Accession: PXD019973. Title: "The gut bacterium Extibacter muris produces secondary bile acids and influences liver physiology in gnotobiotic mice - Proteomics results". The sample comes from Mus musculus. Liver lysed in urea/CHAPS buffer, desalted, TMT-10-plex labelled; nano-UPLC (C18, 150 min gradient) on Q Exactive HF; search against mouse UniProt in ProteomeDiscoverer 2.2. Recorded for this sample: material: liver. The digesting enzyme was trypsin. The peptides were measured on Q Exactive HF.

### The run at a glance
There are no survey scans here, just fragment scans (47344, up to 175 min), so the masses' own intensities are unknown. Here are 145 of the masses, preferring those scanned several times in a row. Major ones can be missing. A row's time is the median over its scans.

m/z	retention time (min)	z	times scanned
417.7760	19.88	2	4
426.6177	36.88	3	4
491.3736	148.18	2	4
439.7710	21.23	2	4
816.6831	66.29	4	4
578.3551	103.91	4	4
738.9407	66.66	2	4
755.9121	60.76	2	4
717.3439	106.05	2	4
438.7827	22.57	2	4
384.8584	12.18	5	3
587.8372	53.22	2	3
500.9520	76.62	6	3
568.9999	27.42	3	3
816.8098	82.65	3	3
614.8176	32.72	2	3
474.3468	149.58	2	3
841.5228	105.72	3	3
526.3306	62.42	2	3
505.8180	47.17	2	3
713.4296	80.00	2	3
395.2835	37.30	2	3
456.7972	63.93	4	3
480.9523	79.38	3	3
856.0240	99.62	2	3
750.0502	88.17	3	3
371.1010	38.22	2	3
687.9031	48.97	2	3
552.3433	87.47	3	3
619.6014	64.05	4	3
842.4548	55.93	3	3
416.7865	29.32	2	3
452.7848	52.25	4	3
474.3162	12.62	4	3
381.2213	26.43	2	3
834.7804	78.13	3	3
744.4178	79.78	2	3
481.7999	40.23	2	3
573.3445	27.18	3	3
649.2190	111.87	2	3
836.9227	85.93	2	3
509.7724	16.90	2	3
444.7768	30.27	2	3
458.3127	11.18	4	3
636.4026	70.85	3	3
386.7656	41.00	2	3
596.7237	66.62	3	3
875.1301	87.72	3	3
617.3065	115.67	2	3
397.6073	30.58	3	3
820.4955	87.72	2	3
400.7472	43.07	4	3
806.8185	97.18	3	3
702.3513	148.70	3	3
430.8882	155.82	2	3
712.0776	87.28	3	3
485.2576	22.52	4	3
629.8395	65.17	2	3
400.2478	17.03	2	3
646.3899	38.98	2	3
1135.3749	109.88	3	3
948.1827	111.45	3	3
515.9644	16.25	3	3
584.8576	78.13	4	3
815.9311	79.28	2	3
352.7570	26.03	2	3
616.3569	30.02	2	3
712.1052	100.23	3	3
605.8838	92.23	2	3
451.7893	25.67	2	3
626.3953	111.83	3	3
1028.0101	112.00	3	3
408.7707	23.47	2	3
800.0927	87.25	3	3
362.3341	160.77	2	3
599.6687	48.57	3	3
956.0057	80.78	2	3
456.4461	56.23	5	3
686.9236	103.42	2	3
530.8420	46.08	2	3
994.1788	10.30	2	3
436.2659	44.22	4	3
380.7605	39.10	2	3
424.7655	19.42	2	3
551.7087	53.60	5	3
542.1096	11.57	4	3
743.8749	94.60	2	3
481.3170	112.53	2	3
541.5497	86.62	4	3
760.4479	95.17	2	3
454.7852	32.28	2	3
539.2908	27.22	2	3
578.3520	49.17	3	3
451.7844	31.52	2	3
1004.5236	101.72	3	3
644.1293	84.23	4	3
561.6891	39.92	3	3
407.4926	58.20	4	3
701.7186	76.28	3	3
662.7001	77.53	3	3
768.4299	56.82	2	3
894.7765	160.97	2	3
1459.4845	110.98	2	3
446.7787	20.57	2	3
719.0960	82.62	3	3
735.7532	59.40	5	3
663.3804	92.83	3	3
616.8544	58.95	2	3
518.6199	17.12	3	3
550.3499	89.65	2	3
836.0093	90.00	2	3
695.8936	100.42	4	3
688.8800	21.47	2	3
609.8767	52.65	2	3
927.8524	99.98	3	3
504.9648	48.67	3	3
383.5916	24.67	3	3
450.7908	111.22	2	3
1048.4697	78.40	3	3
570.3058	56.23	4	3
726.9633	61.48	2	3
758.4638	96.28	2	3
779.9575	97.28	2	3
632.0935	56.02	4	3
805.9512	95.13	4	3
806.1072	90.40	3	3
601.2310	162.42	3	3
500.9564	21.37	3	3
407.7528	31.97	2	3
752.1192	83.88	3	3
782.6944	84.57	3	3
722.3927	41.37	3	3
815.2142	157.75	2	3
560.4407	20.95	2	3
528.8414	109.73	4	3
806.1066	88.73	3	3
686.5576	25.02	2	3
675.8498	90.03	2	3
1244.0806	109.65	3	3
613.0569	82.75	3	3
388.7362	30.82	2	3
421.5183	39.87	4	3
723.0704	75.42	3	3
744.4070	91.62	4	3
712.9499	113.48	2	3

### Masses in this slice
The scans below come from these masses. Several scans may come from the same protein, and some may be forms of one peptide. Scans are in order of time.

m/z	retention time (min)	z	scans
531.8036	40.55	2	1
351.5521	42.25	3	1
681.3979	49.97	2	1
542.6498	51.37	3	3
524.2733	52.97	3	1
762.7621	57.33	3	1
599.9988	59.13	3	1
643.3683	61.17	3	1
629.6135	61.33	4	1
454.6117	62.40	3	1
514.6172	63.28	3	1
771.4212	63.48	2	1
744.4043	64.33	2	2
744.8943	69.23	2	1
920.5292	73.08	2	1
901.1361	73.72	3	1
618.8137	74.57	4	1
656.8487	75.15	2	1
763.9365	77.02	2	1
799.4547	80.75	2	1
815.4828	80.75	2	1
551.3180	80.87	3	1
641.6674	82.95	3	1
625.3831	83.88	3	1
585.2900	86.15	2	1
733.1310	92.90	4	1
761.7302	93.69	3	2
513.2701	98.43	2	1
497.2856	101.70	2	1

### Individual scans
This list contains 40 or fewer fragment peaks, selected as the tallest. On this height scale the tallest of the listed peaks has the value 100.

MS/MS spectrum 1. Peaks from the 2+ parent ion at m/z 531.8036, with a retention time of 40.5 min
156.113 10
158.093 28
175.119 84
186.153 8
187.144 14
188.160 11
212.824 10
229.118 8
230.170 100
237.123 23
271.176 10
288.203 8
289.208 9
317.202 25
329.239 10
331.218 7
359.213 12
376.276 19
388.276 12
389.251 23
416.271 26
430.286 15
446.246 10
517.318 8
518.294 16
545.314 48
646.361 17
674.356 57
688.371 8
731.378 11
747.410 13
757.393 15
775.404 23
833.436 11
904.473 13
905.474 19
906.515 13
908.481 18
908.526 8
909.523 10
Putative peptide: (+229.16)-SVEETLR (confidence 95%)
Fragment annotation:
158.093: y1-NH3
175.119: y1
229.118: internal-VE
230.170: tag ion
271.176: y2-NH3
288.203: y2
289.208: a1
317.202: b1
388.276: a2
389.251: y3
416.271: b2
517.318: a3
518.294: y4
545.314: b3
646.361: a4
674.356: b4
747.410: a5
757.393: b5-H2O
775.404: b5

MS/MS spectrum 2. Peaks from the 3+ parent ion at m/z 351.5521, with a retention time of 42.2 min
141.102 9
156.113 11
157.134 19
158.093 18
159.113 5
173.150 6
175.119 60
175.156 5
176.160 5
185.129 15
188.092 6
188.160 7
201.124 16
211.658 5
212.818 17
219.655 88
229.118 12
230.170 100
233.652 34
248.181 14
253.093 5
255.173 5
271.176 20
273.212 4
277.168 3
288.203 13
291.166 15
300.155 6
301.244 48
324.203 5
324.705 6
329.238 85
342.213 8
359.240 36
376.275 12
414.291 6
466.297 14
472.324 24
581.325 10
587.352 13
Putative peptide: (+229.16)-VHDLALR (confidence 99%)
Fragment annotation:
157.134: internal-LA-CO
158.093: y1-NH3
175.119: y1
185.129: internal-LA
201.124: internal-DL-CO
229.118: internal-DL
230.170: tag ion
233.652: b2²⁺
253.093: internal-HD
271.176: y2-NH3
288.203: y2
291.166: b3²⁺
300.155: internal-DLA
301.244: a1
329.238: b1
342.213: y3-NH3
359.240: y3
466.297: b2
472.324: y4
581.325: b3
587.352: y5

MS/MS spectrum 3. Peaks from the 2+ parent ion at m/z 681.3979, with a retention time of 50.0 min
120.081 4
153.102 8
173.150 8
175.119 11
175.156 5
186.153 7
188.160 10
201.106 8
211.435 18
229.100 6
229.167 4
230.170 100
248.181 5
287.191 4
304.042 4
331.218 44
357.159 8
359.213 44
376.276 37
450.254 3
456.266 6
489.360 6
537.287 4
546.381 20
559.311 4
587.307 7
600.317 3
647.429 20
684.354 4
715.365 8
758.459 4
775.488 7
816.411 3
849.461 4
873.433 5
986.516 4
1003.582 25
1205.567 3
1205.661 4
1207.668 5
Putative peptide: (+229.16)-EPMQTGIK(+229.16) (confidence 70%); or (+229.16)-EPMQTGLK(+229.16) (confidence 25%)
The I/L forms fit the peaks equally well.
Fragment annotation, taking the likeliest candidate:
201.106: internal-PM-CO
229.100: internal-PM
230.170: tag ion
331.218: a1
357.159: internal-PMQ
359.213: b1
376.276: y1
456.266: b2
489.360: y2
546.381: y3
559.311: a3
587.307: b3
647.429: y4
715.365: b4
758.459: y5-NH3
775.488: y5
816.411: b5
873.433: b6
986.516: b7
1003.582: y7

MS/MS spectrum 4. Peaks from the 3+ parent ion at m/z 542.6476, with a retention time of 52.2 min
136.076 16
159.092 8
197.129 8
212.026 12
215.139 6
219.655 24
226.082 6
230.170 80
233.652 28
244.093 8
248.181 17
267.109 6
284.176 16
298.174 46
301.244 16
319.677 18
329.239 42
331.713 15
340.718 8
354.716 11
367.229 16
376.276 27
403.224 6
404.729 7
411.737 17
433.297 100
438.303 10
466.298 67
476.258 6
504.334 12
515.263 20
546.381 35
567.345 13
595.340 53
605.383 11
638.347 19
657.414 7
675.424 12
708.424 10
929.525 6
Putative peptide: (+229.16)-VHELNEEIGK(+229.16) (confidence 99%)
Fragment annotation:
226.082: internal-NE-H2O
230.170: tag ion
233.652: b2²⁺
244.093: internal-NE
267.109: internal-HE
298.174: b3²⁺
301.244: a1
329.239: b1
354.716: b4²⁺
376.276: y1
403.224: b5-NH3²⁺
411.737: b5²⁺
433.297: y2
438.303: a2
466.298: b2
476.258: b6²⁺
546.381: y3
567.345: a3
595.340: b3
657.414: y4-H2O
675.424: y4
708.424: b4

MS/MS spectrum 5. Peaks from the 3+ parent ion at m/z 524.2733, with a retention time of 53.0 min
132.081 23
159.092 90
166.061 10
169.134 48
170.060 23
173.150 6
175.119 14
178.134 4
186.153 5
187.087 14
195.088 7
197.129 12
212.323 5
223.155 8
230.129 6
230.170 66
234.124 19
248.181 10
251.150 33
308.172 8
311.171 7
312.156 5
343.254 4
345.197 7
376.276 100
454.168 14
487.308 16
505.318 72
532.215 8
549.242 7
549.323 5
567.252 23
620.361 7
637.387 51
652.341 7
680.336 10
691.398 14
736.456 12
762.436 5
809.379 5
Putative peptide: LHGSGDLEAWEK(+229.16) (confidence 99%)
Fragment annotation:
159.092: immonium W
195.088: internal-HG
223.155: a2
230.170: tag ion
251.150: b2
308.172: b3
376.276: y1
487.308: y2-H2O
505.318: y2
549.242: b6-H2O
567.252: b6
652.341: a7
680.336: b7
691.398: y3
762.436: y4
809.379: b8

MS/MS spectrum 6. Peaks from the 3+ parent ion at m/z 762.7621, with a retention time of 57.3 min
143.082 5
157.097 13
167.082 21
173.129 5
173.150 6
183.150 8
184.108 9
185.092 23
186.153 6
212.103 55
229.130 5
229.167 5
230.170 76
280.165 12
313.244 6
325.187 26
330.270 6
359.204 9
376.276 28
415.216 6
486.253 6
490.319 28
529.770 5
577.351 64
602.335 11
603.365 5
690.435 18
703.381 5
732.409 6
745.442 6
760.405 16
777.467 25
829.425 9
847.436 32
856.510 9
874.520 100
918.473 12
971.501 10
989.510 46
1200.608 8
Putative peptide: AASGTK(+229.16)EDPNLVPSISNK(+229.16) (confidence 99%)
Fragment annotation:
143.082: b2
157.097: internal-PS-CO
167.082: internal-PS-H2O
185.092: internal-PS
212.103: b3-H2O
230.170: tag ion
325.187: internal-PNL
376.276: y1
486.253: b8-H2O²⁺
490.319: y2
577.351: y3
602.335: internal-K(+229.16)ED
603.365: internal-SGTK(+229.16)
690.435: y4
703.381: internal-TK(+229.16)ED
745.442: b6
777.467: y5
856.510: y6-H2O
874.520: y6
971.501: b8-H2O
989.510: b8
1200.608: b10

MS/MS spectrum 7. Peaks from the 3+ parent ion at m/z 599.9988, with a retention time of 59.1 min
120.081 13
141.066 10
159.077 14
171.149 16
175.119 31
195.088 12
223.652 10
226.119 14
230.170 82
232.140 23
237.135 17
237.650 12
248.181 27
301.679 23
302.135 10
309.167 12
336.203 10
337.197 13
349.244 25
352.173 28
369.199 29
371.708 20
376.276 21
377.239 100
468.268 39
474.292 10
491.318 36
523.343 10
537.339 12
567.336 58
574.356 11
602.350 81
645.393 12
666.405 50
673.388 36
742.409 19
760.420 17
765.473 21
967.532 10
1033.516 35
Putative peptide: (+229.16)-FPQASASDVVVVHGR (confidence 99%)
Fragment annotation:
120.081: immonium F
141.066: internal-AS-H2O
159.077: internal-AS
175.119: y1
195.088: internal-HG
226.119: internal-PQ
230.170: tag ion
232.140: y2
237.135: internal-VH
302.135: internal-SDV
336.203: internal-VVH
349.244: a1
352.173: y3-NH3
369.199: y3
377.239: b1
468.268: y4
474.292: b2
567.336: y5
574.356: a3
602.350: b3
645.393: a4
666.405: y6
673.388: b4
742.409: b5-H2O
760.420: b5
765.473: y7
967.532: y9
1033.516: b8

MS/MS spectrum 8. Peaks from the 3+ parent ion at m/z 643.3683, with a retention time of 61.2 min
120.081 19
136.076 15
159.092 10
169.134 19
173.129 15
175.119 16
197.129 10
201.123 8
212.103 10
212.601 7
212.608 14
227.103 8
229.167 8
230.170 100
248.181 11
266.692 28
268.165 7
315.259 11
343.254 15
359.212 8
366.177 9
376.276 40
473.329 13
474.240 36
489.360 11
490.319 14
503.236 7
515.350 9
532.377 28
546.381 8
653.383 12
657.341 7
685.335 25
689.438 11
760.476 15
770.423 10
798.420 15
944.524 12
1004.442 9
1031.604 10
Putative peptide: (+229.16)-EDPNLVPSISN(+0.98)K(+229.16)R (confidence 99%)
Fragment annotation:
175.119: y1
230.170: tag ion
266.692: y2²⁺
359.212: b1
474.240: b2
515.350: y2-NH3
532.377: y2
657.341: a4
685.335: b4
770.423: a5
798.420: b5
1031.604: y7

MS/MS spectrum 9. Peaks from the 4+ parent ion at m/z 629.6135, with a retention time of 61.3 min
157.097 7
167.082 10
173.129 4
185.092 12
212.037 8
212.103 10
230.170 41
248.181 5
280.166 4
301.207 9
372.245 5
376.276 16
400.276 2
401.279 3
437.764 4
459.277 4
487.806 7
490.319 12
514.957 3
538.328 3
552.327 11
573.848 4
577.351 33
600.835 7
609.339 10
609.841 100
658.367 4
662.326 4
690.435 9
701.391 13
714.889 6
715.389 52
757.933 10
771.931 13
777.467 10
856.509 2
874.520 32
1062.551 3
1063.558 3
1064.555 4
Compared with scan 6, this peptide measures about 229.16 Da heavier. Recurring here: that scan's y1, y2, y3, y4, y5 and y6. Moved by the same mass: scan 6's b2 to 372.245.
Putative peptide: (+229.16)-AASGTK(+229.16)EDPNLVPSISNK(+229.16) (confidence 99%)
Fragment annotation:
157.097: internal-PS-CO
167.082: internal-PS-H2O
185.092: internal-PS
212.103: internal-PN
230.170: tag ion
301.207: b1
372.245: b2
376.276: y1
437.764: y6²⁺
459.277: b3
487.806: b6²⁺
490.319: y2
552.327: b7²⁺
577.351: y3
600.835: b8-H2O²⁺
609.841: b8²⁺
658.367: b9²⁺
690.435: y4
715.389: b10²⁺
771.931: b11²⁺
777.467: y5
856.509: y6-H2O
874.520: y6

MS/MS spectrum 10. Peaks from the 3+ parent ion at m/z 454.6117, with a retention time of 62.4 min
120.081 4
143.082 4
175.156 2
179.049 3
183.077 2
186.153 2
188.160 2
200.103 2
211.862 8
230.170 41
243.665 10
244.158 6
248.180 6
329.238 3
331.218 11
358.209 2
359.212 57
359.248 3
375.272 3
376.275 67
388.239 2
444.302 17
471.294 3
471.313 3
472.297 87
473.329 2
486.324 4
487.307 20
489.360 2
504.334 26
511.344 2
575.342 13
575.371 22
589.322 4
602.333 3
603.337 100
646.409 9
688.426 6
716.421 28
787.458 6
Putative peptide: (+229.16)-EIMIAAQK(+229.16) (confidence 99%)
Fragment annotation:
143.082: internal-AA
200.103: internal-AQ
230.170: tag ion
244.158: y2-NH3²⁺
331.218: a1
359.212: b1
359.248: y1-NH3
376.275: y1
444.302: a2
472.297: b2
486.324: y2-H2O
487.307: y2-NH3
504.334: y2
575.342: a3
575.371: y3
603.337: b3
646.409: y4
688.426: a4
716.421: b4
787.458: b5

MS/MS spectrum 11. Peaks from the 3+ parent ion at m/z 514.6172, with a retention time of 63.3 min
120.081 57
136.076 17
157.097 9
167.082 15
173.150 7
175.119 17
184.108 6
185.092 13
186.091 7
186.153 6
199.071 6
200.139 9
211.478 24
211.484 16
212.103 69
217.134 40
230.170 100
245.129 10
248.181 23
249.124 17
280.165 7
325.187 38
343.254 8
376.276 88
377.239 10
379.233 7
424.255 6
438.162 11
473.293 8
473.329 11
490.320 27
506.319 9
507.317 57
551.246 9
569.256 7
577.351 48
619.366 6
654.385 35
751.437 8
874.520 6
Relative to scan 6, this peptide measures about 744.43 Da lighter. The peaks in common include that scan's y1, y2, y3 and y6.
Putative peptide: EDPNLVPSISNK(+229.16) (confidence 90%)
Fragment annotation:
230.170: tag ion
325.187: internal-PNL
376.276: y1
424.255: internal-PNLV
438.162: b4-H2O
473.293: y2-NH3
490.320: y2
551.246: b5-H2O
569.256: b5
577.351: y3
874.520: y6

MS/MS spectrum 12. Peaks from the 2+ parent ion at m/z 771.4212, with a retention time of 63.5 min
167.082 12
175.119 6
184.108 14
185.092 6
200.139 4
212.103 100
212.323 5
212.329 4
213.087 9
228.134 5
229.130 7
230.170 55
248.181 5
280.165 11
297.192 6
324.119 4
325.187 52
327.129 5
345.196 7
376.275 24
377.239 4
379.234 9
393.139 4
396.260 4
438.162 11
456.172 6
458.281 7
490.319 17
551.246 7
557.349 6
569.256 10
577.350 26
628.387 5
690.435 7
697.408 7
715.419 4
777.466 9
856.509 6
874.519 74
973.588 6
The same neutral mass as scan 11, at another charge and at about the same time. Recurring here: that scan's b5, y1, y2, y3 and y6.
Putative peptide: EDPNLVPSISNK(+229.16) (confidence 99%)
Fragment annotation:
230.170: tag ion
324.119: b3-H2O
325.187: internal-PNL
327.129: internal-DPN
376.275: y1
438.162: b4-H2O
456.172: b4
490.319: y2
551.246: b5-H2O
569.256: b5
577.350: y3
690.435: y4
777.466: y5
856.509: y6-H2O
874.519: y6
973.588: y7

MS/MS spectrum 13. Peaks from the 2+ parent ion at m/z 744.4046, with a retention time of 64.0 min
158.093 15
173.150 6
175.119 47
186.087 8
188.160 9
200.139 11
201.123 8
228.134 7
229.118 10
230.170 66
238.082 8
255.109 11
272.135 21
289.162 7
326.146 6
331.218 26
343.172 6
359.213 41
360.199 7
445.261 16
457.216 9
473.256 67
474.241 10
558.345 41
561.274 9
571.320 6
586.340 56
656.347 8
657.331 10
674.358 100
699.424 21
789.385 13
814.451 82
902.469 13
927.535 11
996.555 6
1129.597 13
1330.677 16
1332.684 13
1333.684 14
Putative peptide: (+229.16)-ENIIDLSNANR (confidence 99%)
Fragment annotation:
158.093: y1-NH3
175.119: y1
186.087: internal-NA
200.139: internal-NI-CO
201.123: internal-LS
228.134: internal-NI
229.118: internal-ID
230.170: tag ion
272.135: y2-NH3
289.162: y2
331.218: a1
343.172: y3-NH3
359.213: b1
360.199: y3
445.261: a2
457.216: y4-NH3
473.256: b2
474.241: y4
558.345: a3
561.274: y5
586.340: b3
656.347: y6-H2O
657.331: y6-NH3
674.358: y6
699.424: b4
789.385: y7
814.451: b5
902.469: y8
927.535: b6
996.555: b7-H2O
1129.597: y10

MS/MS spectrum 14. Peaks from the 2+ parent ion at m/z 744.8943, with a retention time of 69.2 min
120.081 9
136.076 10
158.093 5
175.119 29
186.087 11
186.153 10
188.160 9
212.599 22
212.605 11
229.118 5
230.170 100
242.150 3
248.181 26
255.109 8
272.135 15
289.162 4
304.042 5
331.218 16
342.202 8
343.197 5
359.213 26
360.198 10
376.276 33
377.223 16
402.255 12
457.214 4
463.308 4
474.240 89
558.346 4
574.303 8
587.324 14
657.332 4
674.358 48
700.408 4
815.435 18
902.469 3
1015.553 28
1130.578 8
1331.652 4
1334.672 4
Compared with scan 13, the neutral mass is about 0.98 Da heavier. The peaks in common include that scan's b1, y1, y2, y3, y6 and y8. Moved by the same mass: scan 13's b2 to 474.240, b3 to 587.324, b4 to 700.408, b5 to 815.435, y10 to 1130.578.
Putative peptide: (+229.16)-EN(+0.98)IIDLSNANR (confidence 99%)
Fragment annotation:
158.093: y1-NH3
175.119: y1
186.087: internal-NA
229.118: internal-N(+0.98)I
230.170: tag ion
272.135: y2-NH3
289.162: y2
331.218: a1
342.202: internal-N(+0.98)II
359.213: b1
360.198: y3
457.214: b2-NH3
474.240: b2
587.324: b3
657.332: y6-NH3
674.358: y6
700.408: b4
815.435: b5
902.469: y8
1015.553: b7
1130.578: y10

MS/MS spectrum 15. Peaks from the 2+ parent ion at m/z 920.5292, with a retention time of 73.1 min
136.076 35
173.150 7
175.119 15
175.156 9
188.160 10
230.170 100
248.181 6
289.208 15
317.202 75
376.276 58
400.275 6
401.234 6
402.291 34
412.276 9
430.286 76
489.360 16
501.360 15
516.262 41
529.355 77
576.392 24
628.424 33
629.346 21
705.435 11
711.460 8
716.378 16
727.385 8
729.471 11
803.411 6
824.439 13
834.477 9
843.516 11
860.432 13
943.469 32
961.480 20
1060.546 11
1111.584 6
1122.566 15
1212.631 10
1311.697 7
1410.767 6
Putative peptide: (+229.16)-SIVVTNYEESIK(+229.16) (confidence 99%)
Fragment annotation:
136.076: immonium Y
230.170: tag ion
289.208: a1
317.202: b1
376.276: y1
402.291: a2
412.276: b2-H2O
430.286: b2
489.360: y2
501.360: a3
529.355: b3
576.392: y3
628.424: b4
705.435: y4
711.460: b5-H2O
729.471: b5
834.477: y5
843.516: b6
1111.584: y7
1212.631: y8
1311.697: y9
1410.767: y10

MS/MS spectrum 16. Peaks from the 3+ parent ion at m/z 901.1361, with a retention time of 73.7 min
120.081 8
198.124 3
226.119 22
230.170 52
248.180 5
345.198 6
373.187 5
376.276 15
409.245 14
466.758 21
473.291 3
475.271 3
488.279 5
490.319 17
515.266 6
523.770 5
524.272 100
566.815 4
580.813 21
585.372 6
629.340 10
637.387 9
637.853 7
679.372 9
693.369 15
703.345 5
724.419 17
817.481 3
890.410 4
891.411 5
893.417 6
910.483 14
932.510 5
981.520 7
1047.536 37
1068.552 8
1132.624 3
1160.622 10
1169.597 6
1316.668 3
Putative peptide: (+229.16)-DK(+229.16)DDDLPQFTSAGESFNK(+229.16) (confidence 99%)
Fragment annotation:
120.081: immonium F
198.124: internal-PQ-CO
226.119: internal-PQ
230.170: tag ion
345.198: b1
373.187: internal-PQF
376.276: y1
409.245: b3²⁺
466.758: b4²⁺
473.291: y2-NH3
490.319: y2
515.266: b5-H2O²⁺
524.272: b5²⁺
580.813: b6²⁺
629.340: b7²⁺
637.387: y3
693.369: b8²⁺
703.345: internal-K(+229.16)DDD
724.419: y4
817.481: b3
910.483: y6
932.510: b4
981.520: y7
1047.536: b5
1068.552: y8
1132.624: a6
1160.622: b6
1169.597: y9
1316.668: y10

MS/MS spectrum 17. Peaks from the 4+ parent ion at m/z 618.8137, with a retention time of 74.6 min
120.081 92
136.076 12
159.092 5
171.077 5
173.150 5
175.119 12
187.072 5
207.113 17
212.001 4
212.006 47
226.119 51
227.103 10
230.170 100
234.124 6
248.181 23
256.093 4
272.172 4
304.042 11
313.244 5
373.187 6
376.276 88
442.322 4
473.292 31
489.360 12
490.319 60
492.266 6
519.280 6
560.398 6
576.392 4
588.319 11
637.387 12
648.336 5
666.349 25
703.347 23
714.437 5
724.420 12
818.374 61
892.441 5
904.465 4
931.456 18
Relative to scan 16, the neutral mass is about 229.16 Da lighter. Recurring here: scan 16's y1, y2, y3 and y4. Shifted by that mass: that scan's b3 to 588.319, b4 to 703.347, b5 to 818.374, b6 to 931.456.
Putative peptide: DK(+229.16)DDDLPQFTSAGESFNK(+229.16) (confidence 99%)
Fragment annotation:
120.081: immonium F
187.072: internal-GE
226.119: internal-PQ
230.170: tag ion
373.187: internal-PQF
376.276: y1
473.292: b2
490.319: y2
588.319: b3
637.387: y3
703.347: b4
724.420: y4
818.374: b5
931.456: b6

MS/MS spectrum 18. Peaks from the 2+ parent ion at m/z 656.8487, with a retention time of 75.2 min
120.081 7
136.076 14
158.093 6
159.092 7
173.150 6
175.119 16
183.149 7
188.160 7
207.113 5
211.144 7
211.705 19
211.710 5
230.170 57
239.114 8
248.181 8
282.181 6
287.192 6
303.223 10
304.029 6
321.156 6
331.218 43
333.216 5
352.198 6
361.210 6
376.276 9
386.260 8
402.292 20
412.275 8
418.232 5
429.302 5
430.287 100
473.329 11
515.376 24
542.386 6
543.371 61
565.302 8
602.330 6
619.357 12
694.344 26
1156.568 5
Putative peptide: (+229.16)-MGFEPLAYR (confidence 99%)
Fragment annotation:
120.081: immonium F
136.076: immonium Y
158.093: y1-NH3
175.119: y1
230.170: tag ion
282.181: internal-PLA
321.156: y2-NH3
333.216: a1
361.210: b1
418.232: b2
565.302: b3
602.330: y5-NH3
619.357: y5
694.344: b4

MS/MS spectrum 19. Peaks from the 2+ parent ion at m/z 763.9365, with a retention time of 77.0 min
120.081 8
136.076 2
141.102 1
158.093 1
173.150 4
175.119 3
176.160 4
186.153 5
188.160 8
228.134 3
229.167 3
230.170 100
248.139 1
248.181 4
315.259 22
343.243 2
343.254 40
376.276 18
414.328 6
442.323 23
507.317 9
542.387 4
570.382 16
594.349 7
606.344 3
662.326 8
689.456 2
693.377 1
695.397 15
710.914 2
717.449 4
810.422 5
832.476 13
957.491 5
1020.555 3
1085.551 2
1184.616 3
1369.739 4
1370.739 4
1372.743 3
Putative peptide: (+229.16)-LVQFDTSMK(+229.16) (confidence 99%)
Fragment annotation:
120.081: immonium F
228.134: internal-VQ
230.170: tag ion
315.259: a1
343.254: b1
376.276: y1
414.328: a2
442.323: b2
507.317: y2
542.387: a3
570.382: b3
594.349: y3
689.456: a4
695.397: y4
717.449: b4
810.422: y5
832.476: b5
957.491: y6
1020.555: b7
1085.551: y7
1184.616: y8

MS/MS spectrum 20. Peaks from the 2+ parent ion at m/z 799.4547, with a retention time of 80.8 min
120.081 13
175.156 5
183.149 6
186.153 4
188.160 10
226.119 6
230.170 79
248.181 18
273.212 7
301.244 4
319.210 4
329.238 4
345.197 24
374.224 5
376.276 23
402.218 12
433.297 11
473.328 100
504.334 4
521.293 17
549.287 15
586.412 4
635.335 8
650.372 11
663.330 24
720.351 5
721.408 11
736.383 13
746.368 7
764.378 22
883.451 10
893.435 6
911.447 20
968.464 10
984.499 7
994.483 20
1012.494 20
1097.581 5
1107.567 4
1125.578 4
Putative peptide: (+229.16)-DGFNTFTIPK(+229.16) (confidence 99%)
Fragment annotation:
120.081: immonium F
230.170: tag ion
345.197: b1
374.224: a2
376.276: y1
402.218: b2
473.328: y2
521.293: a3
549.287: b3
586.412: y3
635.335: a4
663.330: b4
736.383: a5
746.368: b5-H2O
764.378: b5
883.451: a6
893.435: b6-H2O
911.447: b6
984.499: a7
994.483: b7-H2O
1012.494: b7
1097.581: a8
1107.567: b8-H2O
1125.578: b8

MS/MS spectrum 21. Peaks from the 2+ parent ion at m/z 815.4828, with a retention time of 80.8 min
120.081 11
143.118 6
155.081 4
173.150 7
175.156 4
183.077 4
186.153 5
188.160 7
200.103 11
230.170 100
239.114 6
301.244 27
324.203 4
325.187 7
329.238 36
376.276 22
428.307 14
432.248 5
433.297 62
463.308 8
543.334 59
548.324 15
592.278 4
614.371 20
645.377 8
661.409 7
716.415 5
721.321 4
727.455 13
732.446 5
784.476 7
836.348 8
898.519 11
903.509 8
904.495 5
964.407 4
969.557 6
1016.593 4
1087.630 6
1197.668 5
Putative peptide: (+229.16)-VVDALGNAIDGK(+229.16) (confidence 99%)
Fragment annotation:
230.170: tag ion
301.244: a1
329.238: b1
376.276: y1
428.307: b2
433.297: y2
543.334: b3
548.324: y3
614.371: b4
661.409: y4
727.455: b5
732.446: y5
784.476: b6
898.519: b7
903.509: y7
969.557: b8
1016.593: y8
1087.630: y9
1197.668: b10
Looks chimeric with: (+229.16)-MAC(+57.02)EDQFTNLVPQTDSK(+229.16) (3+), giving b2 432.248, y2 463.308, b3 592.278, b4 721.321, b5 836.348, y6 904.495, b6 964.407

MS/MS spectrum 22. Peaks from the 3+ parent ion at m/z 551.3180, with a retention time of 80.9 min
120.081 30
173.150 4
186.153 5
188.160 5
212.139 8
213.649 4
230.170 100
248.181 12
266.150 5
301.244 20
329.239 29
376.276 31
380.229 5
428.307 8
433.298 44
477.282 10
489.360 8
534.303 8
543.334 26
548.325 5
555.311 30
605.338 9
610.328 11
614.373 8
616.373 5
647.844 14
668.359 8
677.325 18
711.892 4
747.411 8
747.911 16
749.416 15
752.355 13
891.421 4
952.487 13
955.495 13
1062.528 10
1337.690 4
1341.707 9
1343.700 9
Against scan 21, the neutral mass is about 21.98 Da heavier. Recurring here: scan 21's b1, b2, b3, b4, y1 and y2.
Putative peptide: (+229.16)-VVDALGNAIDGK(+229.16) + a sodium ion in place of a proton (+21.982 Da) (site open) (confidence 90%)
Fragment annotation:
230.170: tag ion
301.244: a1
329.239: b1
376.276: y1
428.307: b2
433.298: y2
543.334: b3
555.311: y9²⁺
614.373: b4

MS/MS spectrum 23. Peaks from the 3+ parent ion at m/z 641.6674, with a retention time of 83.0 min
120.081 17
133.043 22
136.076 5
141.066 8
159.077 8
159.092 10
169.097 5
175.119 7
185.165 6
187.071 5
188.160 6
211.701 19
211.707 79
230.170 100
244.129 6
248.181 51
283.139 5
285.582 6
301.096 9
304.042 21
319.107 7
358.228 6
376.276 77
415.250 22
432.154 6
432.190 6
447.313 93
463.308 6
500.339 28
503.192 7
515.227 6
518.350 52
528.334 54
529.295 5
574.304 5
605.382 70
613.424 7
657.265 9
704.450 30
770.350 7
Putative peptide: ADMGGAATIC(+57.02)SAIVSAAK(+229.16) (confidence 90%)
Fragment annotation:
133.043: immonium C(cam)
159.077: a2
187.071: b2
230.170: tag ion
244.129: internal-AAT
301.096: internal-C(+57.02)SA-H2O
319.107: internal-C(+57.02)SA
376.276: y1
432.154: b5
432.190: internal-IC(+57.02)SA
447.313: y2
500.339: y3-H2O
503.192: b6
518.350: y3
605.382: y4
657.265: b8-H2O
704.450: y5
770.350: b9-H2O

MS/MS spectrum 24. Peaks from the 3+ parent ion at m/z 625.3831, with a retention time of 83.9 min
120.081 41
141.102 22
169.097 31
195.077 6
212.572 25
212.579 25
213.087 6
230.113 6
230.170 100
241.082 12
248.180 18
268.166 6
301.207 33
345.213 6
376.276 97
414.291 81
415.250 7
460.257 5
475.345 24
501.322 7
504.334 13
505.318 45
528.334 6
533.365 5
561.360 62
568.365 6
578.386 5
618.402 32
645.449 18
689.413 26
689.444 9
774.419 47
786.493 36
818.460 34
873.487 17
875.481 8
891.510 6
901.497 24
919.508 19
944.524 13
Putative peptide: (+229.16)-AISESGVALTAGLVK(+229.16) (confidence 99%)
Fragment annotation:
230.113: internal-TAG
230.170: tag ion
301.207: b1
376.276: y1
414.291: b2
475.345: y2
501.322: b3
645.449: y4
774.419: b6
873.487: b7
944.524: b8

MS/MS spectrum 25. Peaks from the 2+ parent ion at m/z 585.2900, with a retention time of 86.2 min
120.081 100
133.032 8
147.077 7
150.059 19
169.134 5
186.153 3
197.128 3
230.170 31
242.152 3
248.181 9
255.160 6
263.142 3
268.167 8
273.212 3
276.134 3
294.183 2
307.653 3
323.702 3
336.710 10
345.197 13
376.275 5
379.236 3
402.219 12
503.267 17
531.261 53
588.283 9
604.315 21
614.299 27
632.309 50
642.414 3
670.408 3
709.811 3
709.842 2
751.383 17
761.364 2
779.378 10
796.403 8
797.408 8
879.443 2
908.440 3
Putative peptide: (+229.16)-DGETFQLM (confidence 99%)
Fragment annotation:
120.081: immonium F
150.059: y1
230.170: tag ion
242.152: internal-QL
263.142: y2
276.134: internal-FQ
345.197: b1
402.219: b2
503.267: a3
531.261: b3
604.315: a4
614.299: b4-H2O
632.309: b4
751.383: a5
761.364: b5-H2O
779.378: b5

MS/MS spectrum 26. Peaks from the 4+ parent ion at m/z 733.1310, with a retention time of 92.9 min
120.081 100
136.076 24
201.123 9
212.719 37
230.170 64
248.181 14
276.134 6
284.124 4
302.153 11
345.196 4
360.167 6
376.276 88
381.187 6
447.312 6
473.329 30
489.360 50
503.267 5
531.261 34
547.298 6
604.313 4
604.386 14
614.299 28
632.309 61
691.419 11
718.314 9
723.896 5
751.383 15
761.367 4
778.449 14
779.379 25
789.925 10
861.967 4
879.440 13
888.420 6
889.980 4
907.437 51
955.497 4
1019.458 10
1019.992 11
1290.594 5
Relative to scan 25, this peptide measures about 1759.93 Da heavier. The peaks in common include that scan's b1, b3, b4 and b5.
Putative peptide: (+229.16)-DGETFQLMGLYGREPDLSSDIK(+229.16) (confidence 99%)
Fragment annotation:
120.081: immonium F
136.076: immonium Y
201.123: internal-LS
230.170: tag ion
276.134: internal-FQ
302.153: internal-LMG
345.196: b1
376.276: y1
489.360: y2
503.267: a3
531.261: b3
604.313: a4
604.386: y3
614.299: b4-H2O
632.309: b4
691.419: y4
751.383: a5
761.367: b5-H2O
778.449: y5
779.379: b5
879.440: a6
889.980: y14²⁺
907.437: b6
955.497: y15²⁺
1019.992: b16²⁺

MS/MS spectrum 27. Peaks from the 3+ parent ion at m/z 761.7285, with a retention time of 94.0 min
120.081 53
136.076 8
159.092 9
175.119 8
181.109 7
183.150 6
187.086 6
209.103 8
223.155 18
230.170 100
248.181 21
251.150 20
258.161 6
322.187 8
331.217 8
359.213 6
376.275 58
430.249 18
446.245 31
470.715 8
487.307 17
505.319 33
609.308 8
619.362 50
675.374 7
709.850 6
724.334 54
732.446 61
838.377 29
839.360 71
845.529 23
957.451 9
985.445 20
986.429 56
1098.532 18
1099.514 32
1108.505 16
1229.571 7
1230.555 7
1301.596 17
Putative peptide: (+229.16)-TDYDN(+0.98)FLMAHLINEK(+229.16) (confidence 95%)
Fragment annotation:
120.081: immonium F
136.076: immonium Y
181.109: internal-AH-CO
209.103: internal-AH
223.155: internal-HL-CO
230.170: tag ion
251.150: internal-HL
322.187: internal-AHL
331.217: b1
376.275: y1
446.245: b2
487.307: y2-H2O
505.319: y2
609.308: b3
619.362: y3
724.334: b4
732.446: y4
839.360: b5
845.529: y5
986.429: b6
1099.514: b7
1230.555: b8
1301.596: b9

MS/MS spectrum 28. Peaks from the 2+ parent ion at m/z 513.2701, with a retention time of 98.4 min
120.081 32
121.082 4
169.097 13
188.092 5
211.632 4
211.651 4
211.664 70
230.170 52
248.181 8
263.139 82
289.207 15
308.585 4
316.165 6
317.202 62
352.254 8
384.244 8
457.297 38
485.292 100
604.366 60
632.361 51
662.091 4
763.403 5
Putative peptide: (+229.16)-SPAFMPF (confidence 90%)
Fragment annotation:
120.081: immonium F
169.097: internal-PA
230.170: tag ion
263.139: y2
289.207: a1
316.165: internal-PAF
317.202: b1
457.297: a3
485.292: b3
604.366: a4
632.361: b4
763.403: b5

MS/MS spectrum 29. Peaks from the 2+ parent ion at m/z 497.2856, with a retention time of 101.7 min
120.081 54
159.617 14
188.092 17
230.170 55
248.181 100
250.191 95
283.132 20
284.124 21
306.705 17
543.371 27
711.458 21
Putative peptide: unidentified

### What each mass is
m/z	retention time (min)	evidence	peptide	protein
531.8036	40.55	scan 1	(+229.16)-SVEETLR	Prdx3
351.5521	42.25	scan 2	(+229.16)-VHDLALR	Luc7l2
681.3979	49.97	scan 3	(+229.16)-EPMQTGIK(+229.16) (I or L uncertain)	Atp5f1a
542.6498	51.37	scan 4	(+229.16)-VHELNEEIGK(+229.16)	Luc7l2 (or a close relative)
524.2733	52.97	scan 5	LHGSGDLEAWEK(+229.16)	Lap3
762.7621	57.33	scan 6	AASGTK(+229.16)EDPNLVPSISNK(+229.16)	Cox5b
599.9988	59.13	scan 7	(+229.16)-FPQASASDVVVVHGR	Acaa1a
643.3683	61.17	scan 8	(+229.16)-EDPNLVPSISN(+0.98)K(+229.16)R	Cox5b
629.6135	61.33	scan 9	(+229.16)-AASGTK(+229.16)EDPNLVPSISNK(+229.16)	Cox5b
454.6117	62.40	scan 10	(+229.16)-EIMIAAQK(+229.16)	Cox5b
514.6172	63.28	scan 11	EDPNLVPSISNK(+229.16)	Cox5b
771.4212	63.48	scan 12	EDPNLVPSISNK(+229.16)	Cox5b
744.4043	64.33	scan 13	(+229.16)-ENIIDLSNANR	Mup11 (or a close relative)
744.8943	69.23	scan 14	(+229.16)-EN(+0.98)IIDLSNANR	Mup11 (or a close relative)
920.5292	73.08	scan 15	(+229.16)-SIVVTNYEESIK(+229.16)	Hpd
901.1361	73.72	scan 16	(+229.16)-DK(+229.16)DDDLPQFTSAGESFNK(+229.16)	Lap3
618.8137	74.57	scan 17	DK(+229.16)DDDLPQFTSAGESFNK(+229.16)	Lap3
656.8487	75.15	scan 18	(+229.16)-MGFEPLAYR	Hpd
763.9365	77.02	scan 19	(+229.16)-LVQFDTSMK(+229.16)	Mtarc2
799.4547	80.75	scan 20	(+229.16)-DGFNTFTIPK(+229.16)	Mup11 (or a close relative)
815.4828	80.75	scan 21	(+229.16)-VVDALGNAIDGK(+229.16)	Atp5f1a
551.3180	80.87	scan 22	(+229.16)-VVDALGNAIDGK(+229.16) + a sodium ion in place of a proton (+21.982 Da) (site open)	Atp5f1a
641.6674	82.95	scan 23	ADMGGAATIC(+57.02)SAIVSAAK(+229.16)	Lap3
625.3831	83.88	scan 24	(+229.16)-AISESGVALTAGLVK(+229.16)	Ces1e
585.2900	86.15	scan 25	(+229.16)-DGETFQLM	Mup11 (or a close relative)
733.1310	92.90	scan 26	(+229.16)-DGETFQLMGLYGREPDLSSDIK(+229.16)	Mup11 (or a close relative)
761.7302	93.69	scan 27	(+229.16)-TDYDN(+0.98)FLMAHLINEK(+229.16)	Mup11 (or a close relative)
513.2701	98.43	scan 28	(+229.16)-SPAFMPF	Cyp2f2
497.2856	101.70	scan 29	unlabelled	-

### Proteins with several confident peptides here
- Scans 2 and 4: 2 peptides of Putative RNA-binding protein Luc7-like 2 (Luc7l2, Q7TNC4). These scans cover residues 62-68 and 126-135 of its 392 residues. 1 of the peptides could also come from a close relative.
- Scans 3, 21 and 22: 2 peptides of ATP synthase F(1) complex subunit alpha, mitochondrial (Atp5f1a, Q03265). These scans cover residues 150-161 and 187-194 of its 553 residues.
- Scans 5, 16, 17 and 23: 3 peptides of Cytosol aminopeptidase (Lap3, Q9CPY7). These scans cover residues 44-61, 177-188 and 304-321 of its 519 residues.
- Scans 6, 8, 9, 10, 11 and 12: 4 peptides of Cytochrome c oxidase subunit 5B, mitochondrial (Cox5b, P19536). These scans cover residues 49-56 and 68-86 of its 128 residues.
- Scans 13, 14, 20, 25, 26 and 27: 5 peptides of Major urinary protein 11 (Mup11, P04938). These scans cover residues 104-150 and 165-175 of its 181 residues. Each could also come from a close relative.
- Scans 15 and 18: 2 peptides of 4-hydroxyphenylpyruvate dioxygenase (Hpd, P49429). These scans cover residues 40-48 and 226-237 of its 393 residues.